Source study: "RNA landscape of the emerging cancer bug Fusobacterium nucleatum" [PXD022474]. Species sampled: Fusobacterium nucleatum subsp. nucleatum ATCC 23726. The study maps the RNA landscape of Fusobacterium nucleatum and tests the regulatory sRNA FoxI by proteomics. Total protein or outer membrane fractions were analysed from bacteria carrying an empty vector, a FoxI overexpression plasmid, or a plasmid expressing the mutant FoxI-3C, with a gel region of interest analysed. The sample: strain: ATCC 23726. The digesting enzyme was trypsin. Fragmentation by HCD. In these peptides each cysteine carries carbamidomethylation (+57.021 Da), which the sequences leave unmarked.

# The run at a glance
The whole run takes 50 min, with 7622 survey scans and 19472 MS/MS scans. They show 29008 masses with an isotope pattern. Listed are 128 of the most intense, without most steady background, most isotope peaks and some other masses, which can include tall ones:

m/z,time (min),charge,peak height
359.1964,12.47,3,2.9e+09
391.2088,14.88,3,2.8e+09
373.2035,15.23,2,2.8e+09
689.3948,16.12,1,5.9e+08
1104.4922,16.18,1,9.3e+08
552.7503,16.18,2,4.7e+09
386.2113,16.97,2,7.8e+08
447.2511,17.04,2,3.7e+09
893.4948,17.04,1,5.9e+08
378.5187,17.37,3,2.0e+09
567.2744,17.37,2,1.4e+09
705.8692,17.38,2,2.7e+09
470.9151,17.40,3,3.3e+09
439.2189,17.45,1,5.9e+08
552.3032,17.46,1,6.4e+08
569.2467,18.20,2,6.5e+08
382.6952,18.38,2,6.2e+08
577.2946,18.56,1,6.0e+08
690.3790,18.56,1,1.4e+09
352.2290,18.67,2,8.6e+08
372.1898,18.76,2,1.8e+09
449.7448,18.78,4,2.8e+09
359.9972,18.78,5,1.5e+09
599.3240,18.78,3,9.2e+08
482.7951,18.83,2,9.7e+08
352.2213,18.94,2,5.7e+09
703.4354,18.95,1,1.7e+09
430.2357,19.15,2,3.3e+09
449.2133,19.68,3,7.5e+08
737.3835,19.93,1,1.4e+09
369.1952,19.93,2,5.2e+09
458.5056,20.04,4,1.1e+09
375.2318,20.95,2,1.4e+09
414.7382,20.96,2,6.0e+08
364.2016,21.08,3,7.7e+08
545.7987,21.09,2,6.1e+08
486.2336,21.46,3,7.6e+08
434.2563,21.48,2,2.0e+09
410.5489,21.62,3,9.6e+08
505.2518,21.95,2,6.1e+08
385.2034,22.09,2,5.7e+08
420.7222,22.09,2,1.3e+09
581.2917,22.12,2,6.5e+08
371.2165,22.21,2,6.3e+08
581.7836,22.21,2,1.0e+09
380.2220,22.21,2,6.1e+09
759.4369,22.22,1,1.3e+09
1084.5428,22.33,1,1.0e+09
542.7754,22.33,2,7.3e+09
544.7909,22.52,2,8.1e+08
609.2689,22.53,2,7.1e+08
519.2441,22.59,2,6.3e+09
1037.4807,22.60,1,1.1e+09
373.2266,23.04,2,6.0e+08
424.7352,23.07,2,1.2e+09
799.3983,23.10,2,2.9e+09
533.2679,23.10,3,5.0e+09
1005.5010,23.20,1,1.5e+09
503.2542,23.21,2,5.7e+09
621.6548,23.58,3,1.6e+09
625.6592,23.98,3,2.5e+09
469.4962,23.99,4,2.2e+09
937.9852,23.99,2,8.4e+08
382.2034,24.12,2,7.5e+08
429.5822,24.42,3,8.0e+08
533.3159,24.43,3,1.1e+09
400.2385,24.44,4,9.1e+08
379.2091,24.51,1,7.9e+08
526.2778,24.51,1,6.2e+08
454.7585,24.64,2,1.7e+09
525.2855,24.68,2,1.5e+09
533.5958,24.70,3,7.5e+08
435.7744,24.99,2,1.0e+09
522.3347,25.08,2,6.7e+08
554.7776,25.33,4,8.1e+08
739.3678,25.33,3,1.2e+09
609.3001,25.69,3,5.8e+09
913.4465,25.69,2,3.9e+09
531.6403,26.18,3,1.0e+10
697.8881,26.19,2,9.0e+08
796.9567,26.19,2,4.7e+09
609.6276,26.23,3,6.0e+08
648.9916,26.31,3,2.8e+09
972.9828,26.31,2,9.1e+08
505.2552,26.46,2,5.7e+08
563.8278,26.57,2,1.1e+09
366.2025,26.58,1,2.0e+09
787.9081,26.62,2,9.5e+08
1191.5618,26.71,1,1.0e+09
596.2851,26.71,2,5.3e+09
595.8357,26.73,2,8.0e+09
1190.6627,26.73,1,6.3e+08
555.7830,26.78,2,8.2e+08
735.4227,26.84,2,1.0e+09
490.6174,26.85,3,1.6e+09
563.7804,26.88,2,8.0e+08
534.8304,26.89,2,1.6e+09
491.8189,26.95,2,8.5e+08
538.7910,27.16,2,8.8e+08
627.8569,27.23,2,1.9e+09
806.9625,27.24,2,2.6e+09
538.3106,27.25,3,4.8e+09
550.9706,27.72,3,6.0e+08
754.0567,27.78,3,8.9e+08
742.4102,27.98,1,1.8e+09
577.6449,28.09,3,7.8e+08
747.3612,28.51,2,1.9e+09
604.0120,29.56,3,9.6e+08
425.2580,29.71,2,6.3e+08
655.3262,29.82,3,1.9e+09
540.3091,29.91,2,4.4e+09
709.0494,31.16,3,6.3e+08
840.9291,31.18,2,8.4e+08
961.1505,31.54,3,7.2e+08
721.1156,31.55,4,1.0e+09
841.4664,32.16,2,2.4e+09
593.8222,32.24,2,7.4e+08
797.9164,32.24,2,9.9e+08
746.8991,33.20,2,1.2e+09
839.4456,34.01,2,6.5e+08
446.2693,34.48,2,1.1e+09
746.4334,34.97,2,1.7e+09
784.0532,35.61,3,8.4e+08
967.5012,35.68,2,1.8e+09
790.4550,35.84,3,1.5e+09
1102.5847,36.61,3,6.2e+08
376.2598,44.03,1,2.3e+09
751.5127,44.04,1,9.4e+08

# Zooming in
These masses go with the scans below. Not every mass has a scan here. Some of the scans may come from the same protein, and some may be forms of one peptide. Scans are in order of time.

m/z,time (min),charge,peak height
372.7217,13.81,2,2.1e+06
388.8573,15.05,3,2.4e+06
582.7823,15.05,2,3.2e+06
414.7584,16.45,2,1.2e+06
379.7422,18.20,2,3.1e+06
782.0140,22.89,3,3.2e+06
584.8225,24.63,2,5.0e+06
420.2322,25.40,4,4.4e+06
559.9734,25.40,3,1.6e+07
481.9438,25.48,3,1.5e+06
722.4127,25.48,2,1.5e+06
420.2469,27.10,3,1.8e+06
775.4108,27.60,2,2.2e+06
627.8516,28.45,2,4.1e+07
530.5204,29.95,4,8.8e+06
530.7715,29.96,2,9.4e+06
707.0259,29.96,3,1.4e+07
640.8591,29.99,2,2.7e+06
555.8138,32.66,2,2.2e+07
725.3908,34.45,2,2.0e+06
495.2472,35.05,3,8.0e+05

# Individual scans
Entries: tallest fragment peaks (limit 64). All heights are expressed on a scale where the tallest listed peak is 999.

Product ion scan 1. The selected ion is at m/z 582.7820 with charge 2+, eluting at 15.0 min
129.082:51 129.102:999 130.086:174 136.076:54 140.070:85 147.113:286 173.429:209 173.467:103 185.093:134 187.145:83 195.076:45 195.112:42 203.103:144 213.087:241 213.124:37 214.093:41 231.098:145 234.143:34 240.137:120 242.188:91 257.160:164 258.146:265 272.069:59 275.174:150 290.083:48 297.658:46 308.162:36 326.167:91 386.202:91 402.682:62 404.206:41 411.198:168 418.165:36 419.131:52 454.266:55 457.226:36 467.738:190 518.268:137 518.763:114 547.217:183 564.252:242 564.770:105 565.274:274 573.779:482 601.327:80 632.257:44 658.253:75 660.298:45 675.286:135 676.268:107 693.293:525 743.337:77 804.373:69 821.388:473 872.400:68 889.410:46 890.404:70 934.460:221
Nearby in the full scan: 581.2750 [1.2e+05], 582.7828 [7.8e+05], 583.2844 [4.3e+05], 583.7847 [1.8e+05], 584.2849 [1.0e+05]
Fragment assignments:
ion	m/z
y1-H2O	129.102
y1-NH3	130.086
y1	147.113
a2	203.103
b2-H2O	213.087
b2	231.098
int LK	242.188
y2-NH3	258.146
y2	275.174
int EC	290.083
b3-H2O	326.167
y3-H2O	386.202
y6-NH3++	402.682
y3	404.206
y6++	411.198
b4-H2O	454.266
y7++	467.738
y8++	518.268
y4-NH3	547.217
y4	564.252
prec-H2O++	573.779
b5	601.327
y5-H2O	675.286
y5-NH3	676.268
y5	693.293
b6-H2O	743.337
y6-NH3	804.373
y6	821.388
b7-H2O	872.400
b7	890.404
y7	934.460
Possible sequences: {"ETLKECEQK": 0.99}
Protein: Uncharacterized protein (HMPREF0397_0003, D5R9W8)

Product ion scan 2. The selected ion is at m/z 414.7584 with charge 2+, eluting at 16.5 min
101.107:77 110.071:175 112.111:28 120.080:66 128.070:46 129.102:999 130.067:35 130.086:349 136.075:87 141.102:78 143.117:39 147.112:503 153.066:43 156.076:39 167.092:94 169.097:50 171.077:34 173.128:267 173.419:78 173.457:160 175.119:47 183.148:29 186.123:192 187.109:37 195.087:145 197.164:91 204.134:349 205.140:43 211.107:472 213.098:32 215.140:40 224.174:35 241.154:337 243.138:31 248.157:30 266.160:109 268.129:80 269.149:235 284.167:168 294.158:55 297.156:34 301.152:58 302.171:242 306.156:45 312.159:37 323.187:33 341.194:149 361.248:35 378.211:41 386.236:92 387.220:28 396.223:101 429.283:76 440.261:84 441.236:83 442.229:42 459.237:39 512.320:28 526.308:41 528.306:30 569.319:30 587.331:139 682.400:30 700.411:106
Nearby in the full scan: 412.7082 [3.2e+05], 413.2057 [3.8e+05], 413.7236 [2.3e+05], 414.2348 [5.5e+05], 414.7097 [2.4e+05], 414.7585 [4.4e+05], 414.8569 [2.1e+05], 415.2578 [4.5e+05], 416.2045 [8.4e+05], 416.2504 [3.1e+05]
Fragment assignments:
ion	m/z
a1	101.107
imm. H	110.071
imm. F	120.080
y1-H2O	129.102
y1-NH3	130.086
y1	147.112
b2-H2O	224.174
y2-H2O	266.160
y2	284.167
y3	341.194
y4	440.261
y5	587.331
b6	682.400
y6	700.411
Possible sequences: {"KLFVGHK": 0.99}
Protein: Uncharacterized protein (HMPREF0397_0003, D5R9W8)

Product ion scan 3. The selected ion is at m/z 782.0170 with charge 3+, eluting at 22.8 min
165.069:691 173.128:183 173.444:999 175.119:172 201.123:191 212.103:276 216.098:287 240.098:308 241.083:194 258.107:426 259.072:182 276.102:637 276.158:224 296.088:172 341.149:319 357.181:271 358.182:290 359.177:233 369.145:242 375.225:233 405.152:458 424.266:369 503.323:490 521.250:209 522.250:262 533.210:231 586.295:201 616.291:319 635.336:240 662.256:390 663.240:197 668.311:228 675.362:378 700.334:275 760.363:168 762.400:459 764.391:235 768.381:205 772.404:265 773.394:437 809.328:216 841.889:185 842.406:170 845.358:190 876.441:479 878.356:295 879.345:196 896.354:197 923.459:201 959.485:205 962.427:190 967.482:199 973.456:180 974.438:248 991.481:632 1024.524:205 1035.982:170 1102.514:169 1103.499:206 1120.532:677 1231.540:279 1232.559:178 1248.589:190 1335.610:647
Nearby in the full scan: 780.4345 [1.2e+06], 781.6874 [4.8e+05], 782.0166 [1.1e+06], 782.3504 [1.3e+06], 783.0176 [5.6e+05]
Fragment assignments:
ion	m/z
int SL	201.123
b2-CH4SO	212.103
int SQ	216.098
b2-NH3	259.072
b2	276.102
y2	276.158
b3-CH4SO	341.149
y3	375.225
b3	405.152
y4	503.323
b4	533.210
y11-NH3++	616.291
b5	662.256
y12++	668.311
y6	675.362
y7	762.400
y14++	768.381
b6	809.328
y15++	841.889
y8	876.441
b7-H2O	878.356
b7-NH3	879.345
b7	896.354
y9-H2O	973.456
y9-NH3	974.438
y9	991.481
y10-H2O	1102.514
y10-NH3	1103.499
y10	1120.532
y11-NH3	1231.540
y11	1248.589
y12	1335.610
Possible sequences: {"M(ox)QEQEFSLSQEN(deam)NSGDKVEK": 0.80, "M(ox)QEQEFSLSQENN(deam)SGDKVEK": 0.20}
Localization is not certain.
Protein: Uncharacterized protein (HMPREF0397_0003, D5R9W8)

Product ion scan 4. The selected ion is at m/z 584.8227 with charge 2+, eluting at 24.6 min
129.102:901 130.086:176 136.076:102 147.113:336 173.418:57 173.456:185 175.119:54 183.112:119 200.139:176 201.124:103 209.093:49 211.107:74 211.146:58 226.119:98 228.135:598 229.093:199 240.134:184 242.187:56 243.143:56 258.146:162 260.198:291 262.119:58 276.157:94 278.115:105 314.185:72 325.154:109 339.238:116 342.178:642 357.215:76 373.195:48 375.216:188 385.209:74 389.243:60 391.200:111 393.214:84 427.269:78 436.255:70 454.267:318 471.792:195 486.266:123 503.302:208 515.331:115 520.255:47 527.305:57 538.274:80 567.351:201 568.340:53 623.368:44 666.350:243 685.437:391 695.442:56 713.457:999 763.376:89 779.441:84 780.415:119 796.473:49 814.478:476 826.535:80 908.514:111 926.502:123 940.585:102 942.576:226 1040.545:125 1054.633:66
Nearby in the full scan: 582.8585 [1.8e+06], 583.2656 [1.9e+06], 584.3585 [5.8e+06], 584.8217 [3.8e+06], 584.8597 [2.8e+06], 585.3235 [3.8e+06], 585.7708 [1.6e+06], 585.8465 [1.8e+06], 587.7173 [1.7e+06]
Fragment assignments:
ion	m/z
y1-H2O	129.102
y1-NH3	130.086
imm. Y	136.076
y1	147.113
b2-NH3	226.119
b2	243.143
y2-H2O	258.146
y2	276.157
y3	389.243
int IYN	391.200
b4-NH3	486.266
b4	503.302
b5	666.350
b6-NH3	763.376
y6	779.441
b6	780.415
y7	926.502
y8	1040.545
Possible sequences: {"KNFIYNIEK": 0.99}
Protein: Uncharacterized protein (HMPREF0397_0003, D5R9W8)
Another precursor seems to contribute: INNIPLKDLK, 2+, precursor 584.36. Ions: b2 228.135, y2 260.198, b3 342.178, y6 713.457, y8 940.585, y9 1054.633

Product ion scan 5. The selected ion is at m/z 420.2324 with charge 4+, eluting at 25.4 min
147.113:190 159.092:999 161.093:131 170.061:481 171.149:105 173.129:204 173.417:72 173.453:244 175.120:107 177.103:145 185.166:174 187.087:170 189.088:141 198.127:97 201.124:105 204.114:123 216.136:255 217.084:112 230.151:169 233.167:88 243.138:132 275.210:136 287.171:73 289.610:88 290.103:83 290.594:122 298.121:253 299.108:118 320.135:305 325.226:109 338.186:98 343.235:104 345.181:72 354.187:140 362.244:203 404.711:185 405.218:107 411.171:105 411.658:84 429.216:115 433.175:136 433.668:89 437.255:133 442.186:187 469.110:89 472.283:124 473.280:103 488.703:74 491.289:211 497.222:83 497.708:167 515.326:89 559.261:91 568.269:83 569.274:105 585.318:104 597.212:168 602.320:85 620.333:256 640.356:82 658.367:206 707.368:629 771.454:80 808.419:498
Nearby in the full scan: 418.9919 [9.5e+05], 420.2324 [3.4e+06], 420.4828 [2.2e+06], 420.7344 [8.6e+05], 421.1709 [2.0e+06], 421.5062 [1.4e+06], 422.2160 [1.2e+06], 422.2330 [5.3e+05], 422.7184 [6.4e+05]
Fragment assignments:
ion	m/z
y1	147.113
imm. W	159.092
int TS-CO	161.093
int VT-CO	173.129
int TS	189.088
int SK-H2O	198.127
int VT	201.124
int SK	216.136
int SE	217.084
b2	230.151
int IE	243.138
y2	275.210
b3-H2O	325.226
b3	343.235
y6-H2O++	345.181
y6++	354.187
y3	362.244
y7++	404.711
int IEW	429.216
b4	472.283
y4-H2O	473.280
y4	491.289
b10-H2O++	585.318
y5-H2O	602.320
y5	620.333
b5-H2O	640.356
b5	658.367
y6	707.368
b6	771.454
y7	808.419
Possible sequences: {"TKIEWLVTSEESKK": 0.99}
Protein: Uncharacterized protein (HMPREF0397_0003, D5R9W8)

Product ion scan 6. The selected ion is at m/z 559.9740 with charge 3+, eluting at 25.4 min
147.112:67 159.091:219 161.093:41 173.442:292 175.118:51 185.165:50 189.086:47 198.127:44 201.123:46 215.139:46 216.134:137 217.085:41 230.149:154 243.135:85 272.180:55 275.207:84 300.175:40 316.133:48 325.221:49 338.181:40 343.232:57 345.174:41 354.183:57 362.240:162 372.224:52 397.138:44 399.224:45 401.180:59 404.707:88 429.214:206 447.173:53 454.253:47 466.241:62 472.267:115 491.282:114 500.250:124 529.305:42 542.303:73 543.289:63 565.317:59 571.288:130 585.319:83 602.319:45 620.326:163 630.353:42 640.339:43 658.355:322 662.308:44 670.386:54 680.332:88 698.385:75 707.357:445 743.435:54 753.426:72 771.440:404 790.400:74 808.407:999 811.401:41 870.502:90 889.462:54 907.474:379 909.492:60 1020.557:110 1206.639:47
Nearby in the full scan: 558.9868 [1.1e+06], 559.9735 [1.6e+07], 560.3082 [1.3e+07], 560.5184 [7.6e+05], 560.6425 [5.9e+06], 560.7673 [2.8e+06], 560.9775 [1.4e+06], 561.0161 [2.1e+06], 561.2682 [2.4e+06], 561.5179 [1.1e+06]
Same neutral mass as scan 5, in a different charge state and at about the same time. The peaks in common include scan 5's y2, y3, y4, y5, y6, y6++, y7 and y7++.
Fragment assignments:
ion	m/z
y1	147.112
imm. W	159.091
int TS-CO	161.093
int TS	189.086
int VT	201.123
int IE-CO	215.139
int SK	216.134
b2	230.149
int IE	243.135
y2	275.207
b3-H2O	325.221
b3	343.232
y6-H2O++	345.174
y6++	354.183
y3	362.240
y7++	404.707
int IEW	429.214
int TSEE	447.173
y4	491.282
b10-H2O++	585.319
y5-H2O	602.319
y5	620.326
b5-H2O	640.339
b5	658.355
y6	707.357
b6-H2O	753.426
b6	771.440
y7-H2O	790.400
y7	808.407
b7	870.502
y8-H2O	889.462
y8	907.474
y9	1020.557
y10	1206.639
Possible sequences: {"TKIEWLVTSEESKK": 0.99}
Protein: Uncharacterized protein (HMPREF0397_0003, D5R9W8)

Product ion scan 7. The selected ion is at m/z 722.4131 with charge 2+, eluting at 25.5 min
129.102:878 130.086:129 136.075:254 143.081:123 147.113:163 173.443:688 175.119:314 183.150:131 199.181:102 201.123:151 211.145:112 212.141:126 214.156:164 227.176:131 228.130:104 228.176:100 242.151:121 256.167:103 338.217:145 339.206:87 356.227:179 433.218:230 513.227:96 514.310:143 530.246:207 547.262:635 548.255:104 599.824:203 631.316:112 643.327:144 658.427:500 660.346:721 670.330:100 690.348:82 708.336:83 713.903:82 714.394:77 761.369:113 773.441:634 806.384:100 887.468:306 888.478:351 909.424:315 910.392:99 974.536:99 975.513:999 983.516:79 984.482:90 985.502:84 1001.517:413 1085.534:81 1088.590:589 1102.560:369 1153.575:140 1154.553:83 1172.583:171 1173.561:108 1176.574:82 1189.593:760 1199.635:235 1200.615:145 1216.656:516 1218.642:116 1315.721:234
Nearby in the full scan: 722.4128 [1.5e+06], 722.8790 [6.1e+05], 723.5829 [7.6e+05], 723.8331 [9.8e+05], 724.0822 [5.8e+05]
Fragment assignments:
ion	m/z
y1	175.119
b2-NH3	211.145
b3-H2O	338.217
b3-NH3	339.206
b3	356.227
y11-H2O++	599.824
y6	658.427
prec-NH3++	713.903
y7	773.441
y8	888.478
y9	975.513
y10	1088.590
y11-NH3	1199.635
y11	1216.656
y12	1315.721
Possible sequences: {"KVQISDDGTIIVR": 0.99}
Protein: Protein-export membrane protein SecF (secF, D5RBP0)
Another precursor seems to contribute: AAISTNNLLNGNSR, 2+, precursor 722.88. Ions: b2 143.081, b3 256.167, y4 433.218, y5 547.262, y6 660.346, y8 887.468, y9 1001.517, y10 1102.560, y11 1189.593

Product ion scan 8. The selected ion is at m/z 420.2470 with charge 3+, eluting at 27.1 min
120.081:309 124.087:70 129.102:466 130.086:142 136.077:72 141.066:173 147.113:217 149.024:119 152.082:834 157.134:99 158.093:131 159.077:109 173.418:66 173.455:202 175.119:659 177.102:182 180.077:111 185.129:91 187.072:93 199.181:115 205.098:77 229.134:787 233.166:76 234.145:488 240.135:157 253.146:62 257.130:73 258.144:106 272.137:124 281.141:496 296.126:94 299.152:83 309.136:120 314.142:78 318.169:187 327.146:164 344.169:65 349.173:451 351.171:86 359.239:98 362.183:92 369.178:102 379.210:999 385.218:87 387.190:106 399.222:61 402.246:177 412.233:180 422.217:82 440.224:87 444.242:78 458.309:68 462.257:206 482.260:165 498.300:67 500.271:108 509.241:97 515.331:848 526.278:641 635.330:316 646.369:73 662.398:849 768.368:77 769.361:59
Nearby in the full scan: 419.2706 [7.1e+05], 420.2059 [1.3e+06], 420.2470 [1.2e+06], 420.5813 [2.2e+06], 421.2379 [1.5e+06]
Fragment assignments:
ion	m/z
y1-H2O	129.102
y1-NH3	130.086
y1	147.113
y2	234.145
b2-H2O	240.135
b2	258.144
y3	349.173
b3-H2O	369.178
b3	387.190
y4-H2O	444.242
y4	462.257
b4-H2O	482.260
b4	500.271
Possible sequences: {"EKEIIALIN(deam)SK": 0.99}
Protein: Uncharacterized protein (HMPREF0397_0003, D5R9W8)

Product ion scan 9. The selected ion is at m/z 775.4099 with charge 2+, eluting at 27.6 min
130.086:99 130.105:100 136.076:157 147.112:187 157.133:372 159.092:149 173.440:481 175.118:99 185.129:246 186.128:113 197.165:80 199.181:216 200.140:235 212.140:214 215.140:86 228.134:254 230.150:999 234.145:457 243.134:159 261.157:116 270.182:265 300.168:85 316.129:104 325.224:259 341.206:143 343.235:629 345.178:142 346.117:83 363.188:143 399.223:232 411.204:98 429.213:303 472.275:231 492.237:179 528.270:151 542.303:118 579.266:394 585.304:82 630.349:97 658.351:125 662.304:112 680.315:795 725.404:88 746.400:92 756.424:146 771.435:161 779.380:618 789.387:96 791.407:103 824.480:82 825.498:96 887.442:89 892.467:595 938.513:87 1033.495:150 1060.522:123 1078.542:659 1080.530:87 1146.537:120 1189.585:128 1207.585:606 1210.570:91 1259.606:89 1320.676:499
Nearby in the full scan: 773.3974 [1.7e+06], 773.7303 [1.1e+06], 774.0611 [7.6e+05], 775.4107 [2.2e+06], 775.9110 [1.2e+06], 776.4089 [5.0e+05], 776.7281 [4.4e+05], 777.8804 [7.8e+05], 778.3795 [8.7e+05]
Compared with scan 6, the neutral mass is about 128.09 Da lighter. The peaks in common include scan 6's b2, b3, b5, b6 and y1. Shifted by that mass: scan 6's y3 to 234.145 (y2 here), y4 to 363.188 (y3 here), y5 to 492.237 (y4 here), y6 to 579.266 (y5 here), y7 to 680.315 (y6 here).
Fragment assignments:
ion	m/z
y1-NH3	130.086
y1	147.112
imm. W	159.092
b2-H2O	212.140
int IE-CO	215.140
b2	230.150
y2	234.145
int IE	243.134
int EW	316.129
b3-H2O	325.224
b3	343.235
y3-H2O	345.178
y3	363.188
int IEW-H2O	411.204
int IEW	429.213
b4	472.275
y4	492.237
int IEWL	542.303
y5	579.266
b10-H2O++	585.304
b5	658.351
y6-H2O	662.304
y6	680.315
b6	771.435
y7	779.380
y8	892.467
y9-H2O	1060.522
y9	1078.542
y10-H2O	1189.585
y10	1207.585
y11	1320.676
Possible sequences: {"TKIEWLVTSEESK": 0.99}
Protein: Uncharacterized protein (HMPREF0397_0003, D5R9W8)

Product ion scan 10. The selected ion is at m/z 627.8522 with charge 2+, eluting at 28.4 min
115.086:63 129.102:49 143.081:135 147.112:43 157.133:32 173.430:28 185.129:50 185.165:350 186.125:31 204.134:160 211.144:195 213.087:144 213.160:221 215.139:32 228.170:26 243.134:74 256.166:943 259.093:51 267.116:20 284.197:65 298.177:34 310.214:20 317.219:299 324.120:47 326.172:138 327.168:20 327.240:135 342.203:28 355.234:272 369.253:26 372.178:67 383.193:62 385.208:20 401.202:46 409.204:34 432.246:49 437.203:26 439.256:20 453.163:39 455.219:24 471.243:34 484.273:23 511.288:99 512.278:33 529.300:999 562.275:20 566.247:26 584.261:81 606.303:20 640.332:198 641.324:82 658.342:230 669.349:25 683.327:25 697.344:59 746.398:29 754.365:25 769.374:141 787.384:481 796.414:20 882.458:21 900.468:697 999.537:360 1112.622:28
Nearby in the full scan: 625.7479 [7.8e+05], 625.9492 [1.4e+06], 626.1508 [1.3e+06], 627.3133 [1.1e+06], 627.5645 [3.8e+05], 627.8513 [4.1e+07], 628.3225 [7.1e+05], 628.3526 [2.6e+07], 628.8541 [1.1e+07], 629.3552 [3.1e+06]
Fragment assignments:
ion	m/z
a2	115.086
y1-H2O	129.102
b2	143.081
y1	147.112
int AI-CO	157.133
int AI	185.129
int IV-CO	185.165
y2-H2O	186.125
y2	204.134
int PD	213.087
int IV	213.160
int IE-CO	215.139
a3	228.170
int IE	243.134
b3	256.166
int EE	259.093
int AIV	284.197
y3	317.219
int PDL	326.172
a4	327.240
int VIE	342.203
b4	355.234
int IEE	372.178
int PDLG	383.193
y4	432.246
int VIEE	471.243
y5-H2O	511.288
y5	529.300
y6-H2O	640.332
y6	658.342
y7-H2O	769.374
y7	787.384
y8-H2O	882.458
y8	900.468
y9	999.537
y10	1112.622
Possible sequences: {"AAIVIEEPDLGK": 0.99}
Protein: Uncharacterized protein (HMPREF0397_0003, D5R9W8)

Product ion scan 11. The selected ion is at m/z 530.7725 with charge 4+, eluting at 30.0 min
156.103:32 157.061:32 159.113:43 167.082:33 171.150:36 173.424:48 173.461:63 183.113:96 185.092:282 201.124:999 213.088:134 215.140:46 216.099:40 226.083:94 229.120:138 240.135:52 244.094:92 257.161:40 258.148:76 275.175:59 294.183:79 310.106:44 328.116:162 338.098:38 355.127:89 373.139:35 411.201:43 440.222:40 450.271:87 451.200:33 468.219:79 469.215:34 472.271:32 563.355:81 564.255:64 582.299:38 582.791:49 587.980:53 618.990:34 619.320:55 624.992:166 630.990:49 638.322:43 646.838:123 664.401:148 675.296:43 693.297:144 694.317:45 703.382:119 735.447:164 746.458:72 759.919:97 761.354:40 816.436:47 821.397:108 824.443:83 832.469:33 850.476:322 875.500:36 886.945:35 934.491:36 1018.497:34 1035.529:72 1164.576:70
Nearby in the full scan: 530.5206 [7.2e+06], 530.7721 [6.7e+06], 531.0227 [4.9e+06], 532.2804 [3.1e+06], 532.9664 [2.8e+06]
Fragment assignments:
ion	m/z
a2	201.124
int TL	215.140
b2	229.120
y2-NH3	258.148
y2	275.175
int ENE-H2O	355.127
int ENE	373.139
y6++	411.201
y4	564.255
y9++	582.791
y14+++	587.980
y15+++	630.990
y10-NH3++	638.322
y10++	646.838
y5-H2O	675.296
y5	693.297
y11++	703.382
y12++	759.919
y6	821.397
y13++	824.443
y7	934.491
y8-NH3	1018.497
y8	1035.529
y9	1164.576
Possible sequences: {"DLENELLKETLKECEQK selected as M+1": 0.99}
Protein: Uncharacterized protein (HMPREF0397_0003, D5R9W8)

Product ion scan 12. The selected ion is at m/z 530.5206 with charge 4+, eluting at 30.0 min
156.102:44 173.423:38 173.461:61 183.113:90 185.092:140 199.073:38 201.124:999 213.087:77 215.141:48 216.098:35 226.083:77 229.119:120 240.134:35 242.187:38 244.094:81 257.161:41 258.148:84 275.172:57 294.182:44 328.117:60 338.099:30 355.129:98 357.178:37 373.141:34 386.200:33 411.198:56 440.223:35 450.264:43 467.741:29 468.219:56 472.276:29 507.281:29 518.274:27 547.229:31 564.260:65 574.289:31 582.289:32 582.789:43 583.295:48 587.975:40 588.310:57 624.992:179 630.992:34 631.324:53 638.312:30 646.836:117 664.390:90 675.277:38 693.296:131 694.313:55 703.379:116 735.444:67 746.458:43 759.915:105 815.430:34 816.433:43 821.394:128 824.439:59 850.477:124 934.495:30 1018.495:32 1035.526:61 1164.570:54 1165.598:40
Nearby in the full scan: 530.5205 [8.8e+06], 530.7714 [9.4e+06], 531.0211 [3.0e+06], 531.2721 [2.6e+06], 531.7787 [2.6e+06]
Against scan 1, this peptide measures about 954.50 Da heavier. Recurring here: that scan's y2, y5, y6, y6++, y7++ and y8++.
Fragment assignments:
ion	m/z
a2	201.124
int TL	215.141
int EN-CO	216.098
int EN-H2O	226.083
b2	229.119
int LK	242.187
int EN	244.094
y2-H2O	257.161
y2-NH3	258.148
y2	275.172
int ENE-H2O	355.129
int LEN	357.178
int ENE	373.141
y3-H2O	386.200
y6++	411.198
y7++	467.741
y8++	518.274
y4-NH3	547.229
y9++	582.789
y9++ isotope	583.295
y14+++	587.975
y14+++ isotope	588.310
y15+++	630.992
y15+++ isotope	631.324
y10-NH3++	638.312
y10++	646.836
y5-H2O	675.277
y5	693.296
y11++	703.379
y12++	759.915
y13-H2O++	815.430
y6	821.394
y13++	824.439
y8-NH3	1018.495
y8	1035.526
y9	1164.570
Possible sequences: {"DLENELLKETLKECEQK": 0.99}
Protein: Uncharacterized protein (HMPREF0397_0003, D5R9W8)

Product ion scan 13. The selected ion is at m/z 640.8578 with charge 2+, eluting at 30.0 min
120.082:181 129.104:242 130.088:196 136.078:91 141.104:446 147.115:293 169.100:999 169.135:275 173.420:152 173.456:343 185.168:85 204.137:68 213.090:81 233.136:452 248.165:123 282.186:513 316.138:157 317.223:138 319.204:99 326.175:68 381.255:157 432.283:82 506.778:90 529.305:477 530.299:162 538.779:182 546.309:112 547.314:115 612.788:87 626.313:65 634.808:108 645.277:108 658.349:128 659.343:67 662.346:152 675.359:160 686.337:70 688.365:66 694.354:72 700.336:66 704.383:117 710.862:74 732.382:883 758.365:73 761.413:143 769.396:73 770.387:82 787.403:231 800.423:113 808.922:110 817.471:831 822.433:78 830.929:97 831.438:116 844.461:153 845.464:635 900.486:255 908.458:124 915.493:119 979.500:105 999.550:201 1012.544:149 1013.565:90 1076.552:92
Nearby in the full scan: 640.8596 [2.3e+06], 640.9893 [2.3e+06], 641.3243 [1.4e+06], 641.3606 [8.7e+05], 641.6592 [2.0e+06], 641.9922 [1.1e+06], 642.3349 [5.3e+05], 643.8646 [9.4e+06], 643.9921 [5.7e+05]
Against scan 10, the neutral mass is about 26.01 Da heavier. The peaks in common include that scan's y1, y2, y3, y5, y6, y8 and y9. Moved by the same mass: that scan's b4 to 381.255.
Fragment assignments:
ion	m/z
y1-H2O	129.104
y1-NH3	130.088
a2	141.104
y1	147.115
b2	169.100
y2	204.137
b3	282.186
y3	317.223
int PDL	326.175
b4	381.255
y5	529.305
y6	658.349
y8	900.486
y9	999.550
Possible sequences: {"(+26)-AAIVIEEPDLGK": 0.85}
Protein: Uncharacterized protein (HMPREF0397_0003, D5R9W8)

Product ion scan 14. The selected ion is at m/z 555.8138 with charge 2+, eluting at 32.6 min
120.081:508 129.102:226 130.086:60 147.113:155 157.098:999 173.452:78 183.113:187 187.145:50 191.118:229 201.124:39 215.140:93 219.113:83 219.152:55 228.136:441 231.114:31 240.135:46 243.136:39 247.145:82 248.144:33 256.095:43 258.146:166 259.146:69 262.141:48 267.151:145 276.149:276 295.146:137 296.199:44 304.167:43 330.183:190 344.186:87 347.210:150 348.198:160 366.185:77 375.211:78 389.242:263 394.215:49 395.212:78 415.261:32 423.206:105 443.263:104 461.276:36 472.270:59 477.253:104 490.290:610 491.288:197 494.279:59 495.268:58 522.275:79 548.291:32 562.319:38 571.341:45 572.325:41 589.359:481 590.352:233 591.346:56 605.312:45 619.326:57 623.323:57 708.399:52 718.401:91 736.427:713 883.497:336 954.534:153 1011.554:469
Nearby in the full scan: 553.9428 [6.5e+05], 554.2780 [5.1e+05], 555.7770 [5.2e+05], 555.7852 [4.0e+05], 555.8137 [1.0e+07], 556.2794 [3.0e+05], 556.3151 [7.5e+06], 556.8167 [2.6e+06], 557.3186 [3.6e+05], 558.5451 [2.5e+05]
Fragment assignments:
ion	m/z
imm. F	120.081
a2	129.102
y1-NH3	130.086
y1	147.113
b2	157.098
int VT-H2O	183.113
int TL-CO	187.145
int AF-CO	191.118
int VT	201.124
int TL	215.140
int AF	219.113
int FV-CO	219.152
b3	228.136
int LE	243.136
int FV	247.145
y2-H2O	258.146
int FF-CO	267.151
int FF	295.146
int TLE	344.186
int AFF	366.185
y3	389.242
int FFV	394.215
int GAFF	423.206
int FVTL	461.276
y4	490.290
a5	494.279
b5	522.275
y5	589.359
y6	736.427
y7	883.497
y8	954.534
y9	1011.554
Possible sequences: {"VGAFFVTLEK": 0.99}
Protein: Uncharacterized protein (HMPREF0397_0003, D5R9W8)

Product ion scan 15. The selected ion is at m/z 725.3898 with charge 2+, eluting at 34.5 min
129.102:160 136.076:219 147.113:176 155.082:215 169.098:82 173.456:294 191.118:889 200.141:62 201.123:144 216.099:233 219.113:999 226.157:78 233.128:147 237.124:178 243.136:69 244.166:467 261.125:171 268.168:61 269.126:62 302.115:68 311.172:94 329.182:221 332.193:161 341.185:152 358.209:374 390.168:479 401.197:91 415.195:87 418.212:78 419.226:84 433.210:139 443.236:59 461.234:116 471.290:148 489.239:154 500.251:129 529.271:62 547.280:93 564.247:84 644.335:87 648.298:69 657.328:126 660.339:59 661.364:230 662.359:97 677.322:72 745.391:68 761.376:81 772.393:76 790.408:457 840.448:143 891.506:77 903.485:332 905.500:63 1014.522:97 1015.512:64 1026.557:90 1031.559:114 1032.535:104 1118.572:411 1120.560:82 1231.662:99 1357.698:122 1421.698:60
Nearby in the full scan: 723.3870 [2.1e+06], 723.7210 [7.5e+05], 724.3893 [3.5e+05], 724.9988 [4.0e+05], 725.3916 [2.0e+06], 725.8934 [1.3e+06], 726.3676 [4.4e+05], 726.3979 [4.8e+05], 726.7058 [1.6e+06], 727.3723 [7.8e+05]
Fragment assignments:
ion	m/z
y1-H2O	129.102
y1	147.113
a2	191.118
int LS	201.123
int SQ	216.099
b2	219.113
y2	244.166
int LSQ-H2O	311.172
int LSQ	329.182
b3	332.193
y3-NH3	341.185
y3	358.209
b4	419.226
y7-H2O++	443.236
y4	471.290
b5-H2O	529.271
b5	547.280
y5-NH3	644.335
y5	661.364
b7-NH3	772.393
y6	790.408
y7	903.485
y8-NH3	1014.522
y8	1031.559
y9	1118.572
y10	1231.662
Possible sequences: {"AFLSQIEW(kyn)LNPK": 0.90}
Protein: Uncharacterized protein (HMPREF0397_0003, D5R9W8)

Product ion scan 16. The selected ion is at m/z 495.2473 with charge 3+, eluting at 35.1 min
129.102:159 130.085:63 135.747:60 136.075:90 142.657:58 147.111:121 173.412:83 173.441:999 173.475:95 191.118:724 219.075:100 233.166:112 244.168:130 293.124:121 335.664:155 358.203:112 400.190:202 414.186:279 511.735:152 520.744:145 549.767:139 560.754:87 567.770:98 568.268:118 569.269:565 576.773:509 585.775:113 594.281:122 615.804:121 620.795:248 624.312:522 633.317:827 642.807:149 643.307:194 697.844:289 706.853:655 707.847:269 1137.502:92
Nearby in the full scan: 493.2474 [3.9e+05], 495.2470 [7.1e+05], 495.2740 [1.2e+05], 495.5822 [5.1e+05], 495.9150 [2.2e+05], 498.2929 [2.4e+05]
Against scan 15, the neutral mass is about 33.96 Da heavier. Shared peaks include that scan's y1, y2 and y3.
Fragment assignments:
ion	m/z
y1-H2O	129.102
y1-NH3	130.085
y1	147.111
a2	191.118
y2	244.168
y3	358.203
y9-H2O++	567.770
y9-NH3++	568.268
y9++	576.773
y10-H2O++	624.312
y10++	633.317
y11-H2O++	697.844
y11++	706.853
Possible sequences: {"AFLSQIEWLNPK plus a calcium ion in place of two protons (+37.947 Da), site not determined": 0.90}
Protein: Uncharacterized protein (HMPREF0397_0003, D5R9W8)

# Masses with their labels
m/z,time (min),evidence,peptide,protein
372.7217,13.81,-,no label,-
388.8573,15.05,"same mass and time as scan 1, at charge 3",ETLKECEQK,Uncharacterized protein (D5R9W8)
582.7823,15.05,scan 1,ETLKECEQK,Uncharacterized protein (D5R9W8)
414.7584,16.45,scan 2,KLFVGHK,Uncharacterized protein (D5R9W8)
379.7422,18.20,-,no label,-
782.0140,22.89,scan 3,M(ox)QEQEFSLSQEN(deam)NSGDKVEK (site uncertain),Uncharacterized protein (D5R9W8)
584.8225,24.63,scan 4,KNFIYNIEK,Uncharacterized protein (D5R9W8)
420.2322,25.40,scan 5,TKIEWLVTSEESKK,Uncharacterized protein (D5R9W8)
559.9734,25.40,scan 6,TKIEWLVTSEESKK,Uncharacterized protein (D5R9W8)
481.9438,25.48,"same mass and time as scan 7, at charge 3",KVQISDDGTIIVR,secF
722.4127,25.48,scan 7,KVQISDDGTIIVR,secF
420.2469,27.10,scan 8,EKEIIALIN(deam)SK,Uncharacterized protein (D5R9W8)
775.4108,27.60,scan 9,TKIEWLVTSEESK,Uncharacterized protein (D5R9W8)
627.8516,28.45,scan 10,AAIVIEEPDLGK,Uncharacterized protein (D5R9W8)
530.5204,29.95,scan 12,DLENELLKETLKECEQK,Uncharacterized protein (D5R9W8)
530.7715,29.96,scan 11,DLENELLKETLKECEQK selected as M+1,Uncharacterized protein (D5R9W8)
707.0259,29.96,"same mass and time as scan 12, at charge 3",DLENELLKETLKECEQK,Uncharacterized protein (D5R9W8)
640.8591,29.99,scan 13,(+26)-AAIVIEEPDLGK,Uncharacterized protein (D5R9W8)
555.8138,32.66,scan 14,VGAFFVTLEK,Uncharacterized protein (D5R9W8)
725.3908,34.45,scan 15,AFLSQIEW(kyn)LNPK,Uncharacterized protein (D5R9W8)
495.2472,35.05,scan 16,AFLSQIEWLNPK + a calcium ion in place of two protons (+37.947 Da) (site open),Uncharacterized protein (D5R9W8)

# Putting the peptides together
- Scans 1, 2, 3, 4, 5, 6, 8, 9, 10, 11, 12, 13, 14, 15 and 16: 11 peptides of Uncharacterized protein (HMPREF0397_0003, D5R9W8). These scans cover residues 1-31, 68-89, 114-142, 151-162, 183-192 and 262-268 of its 329 residues.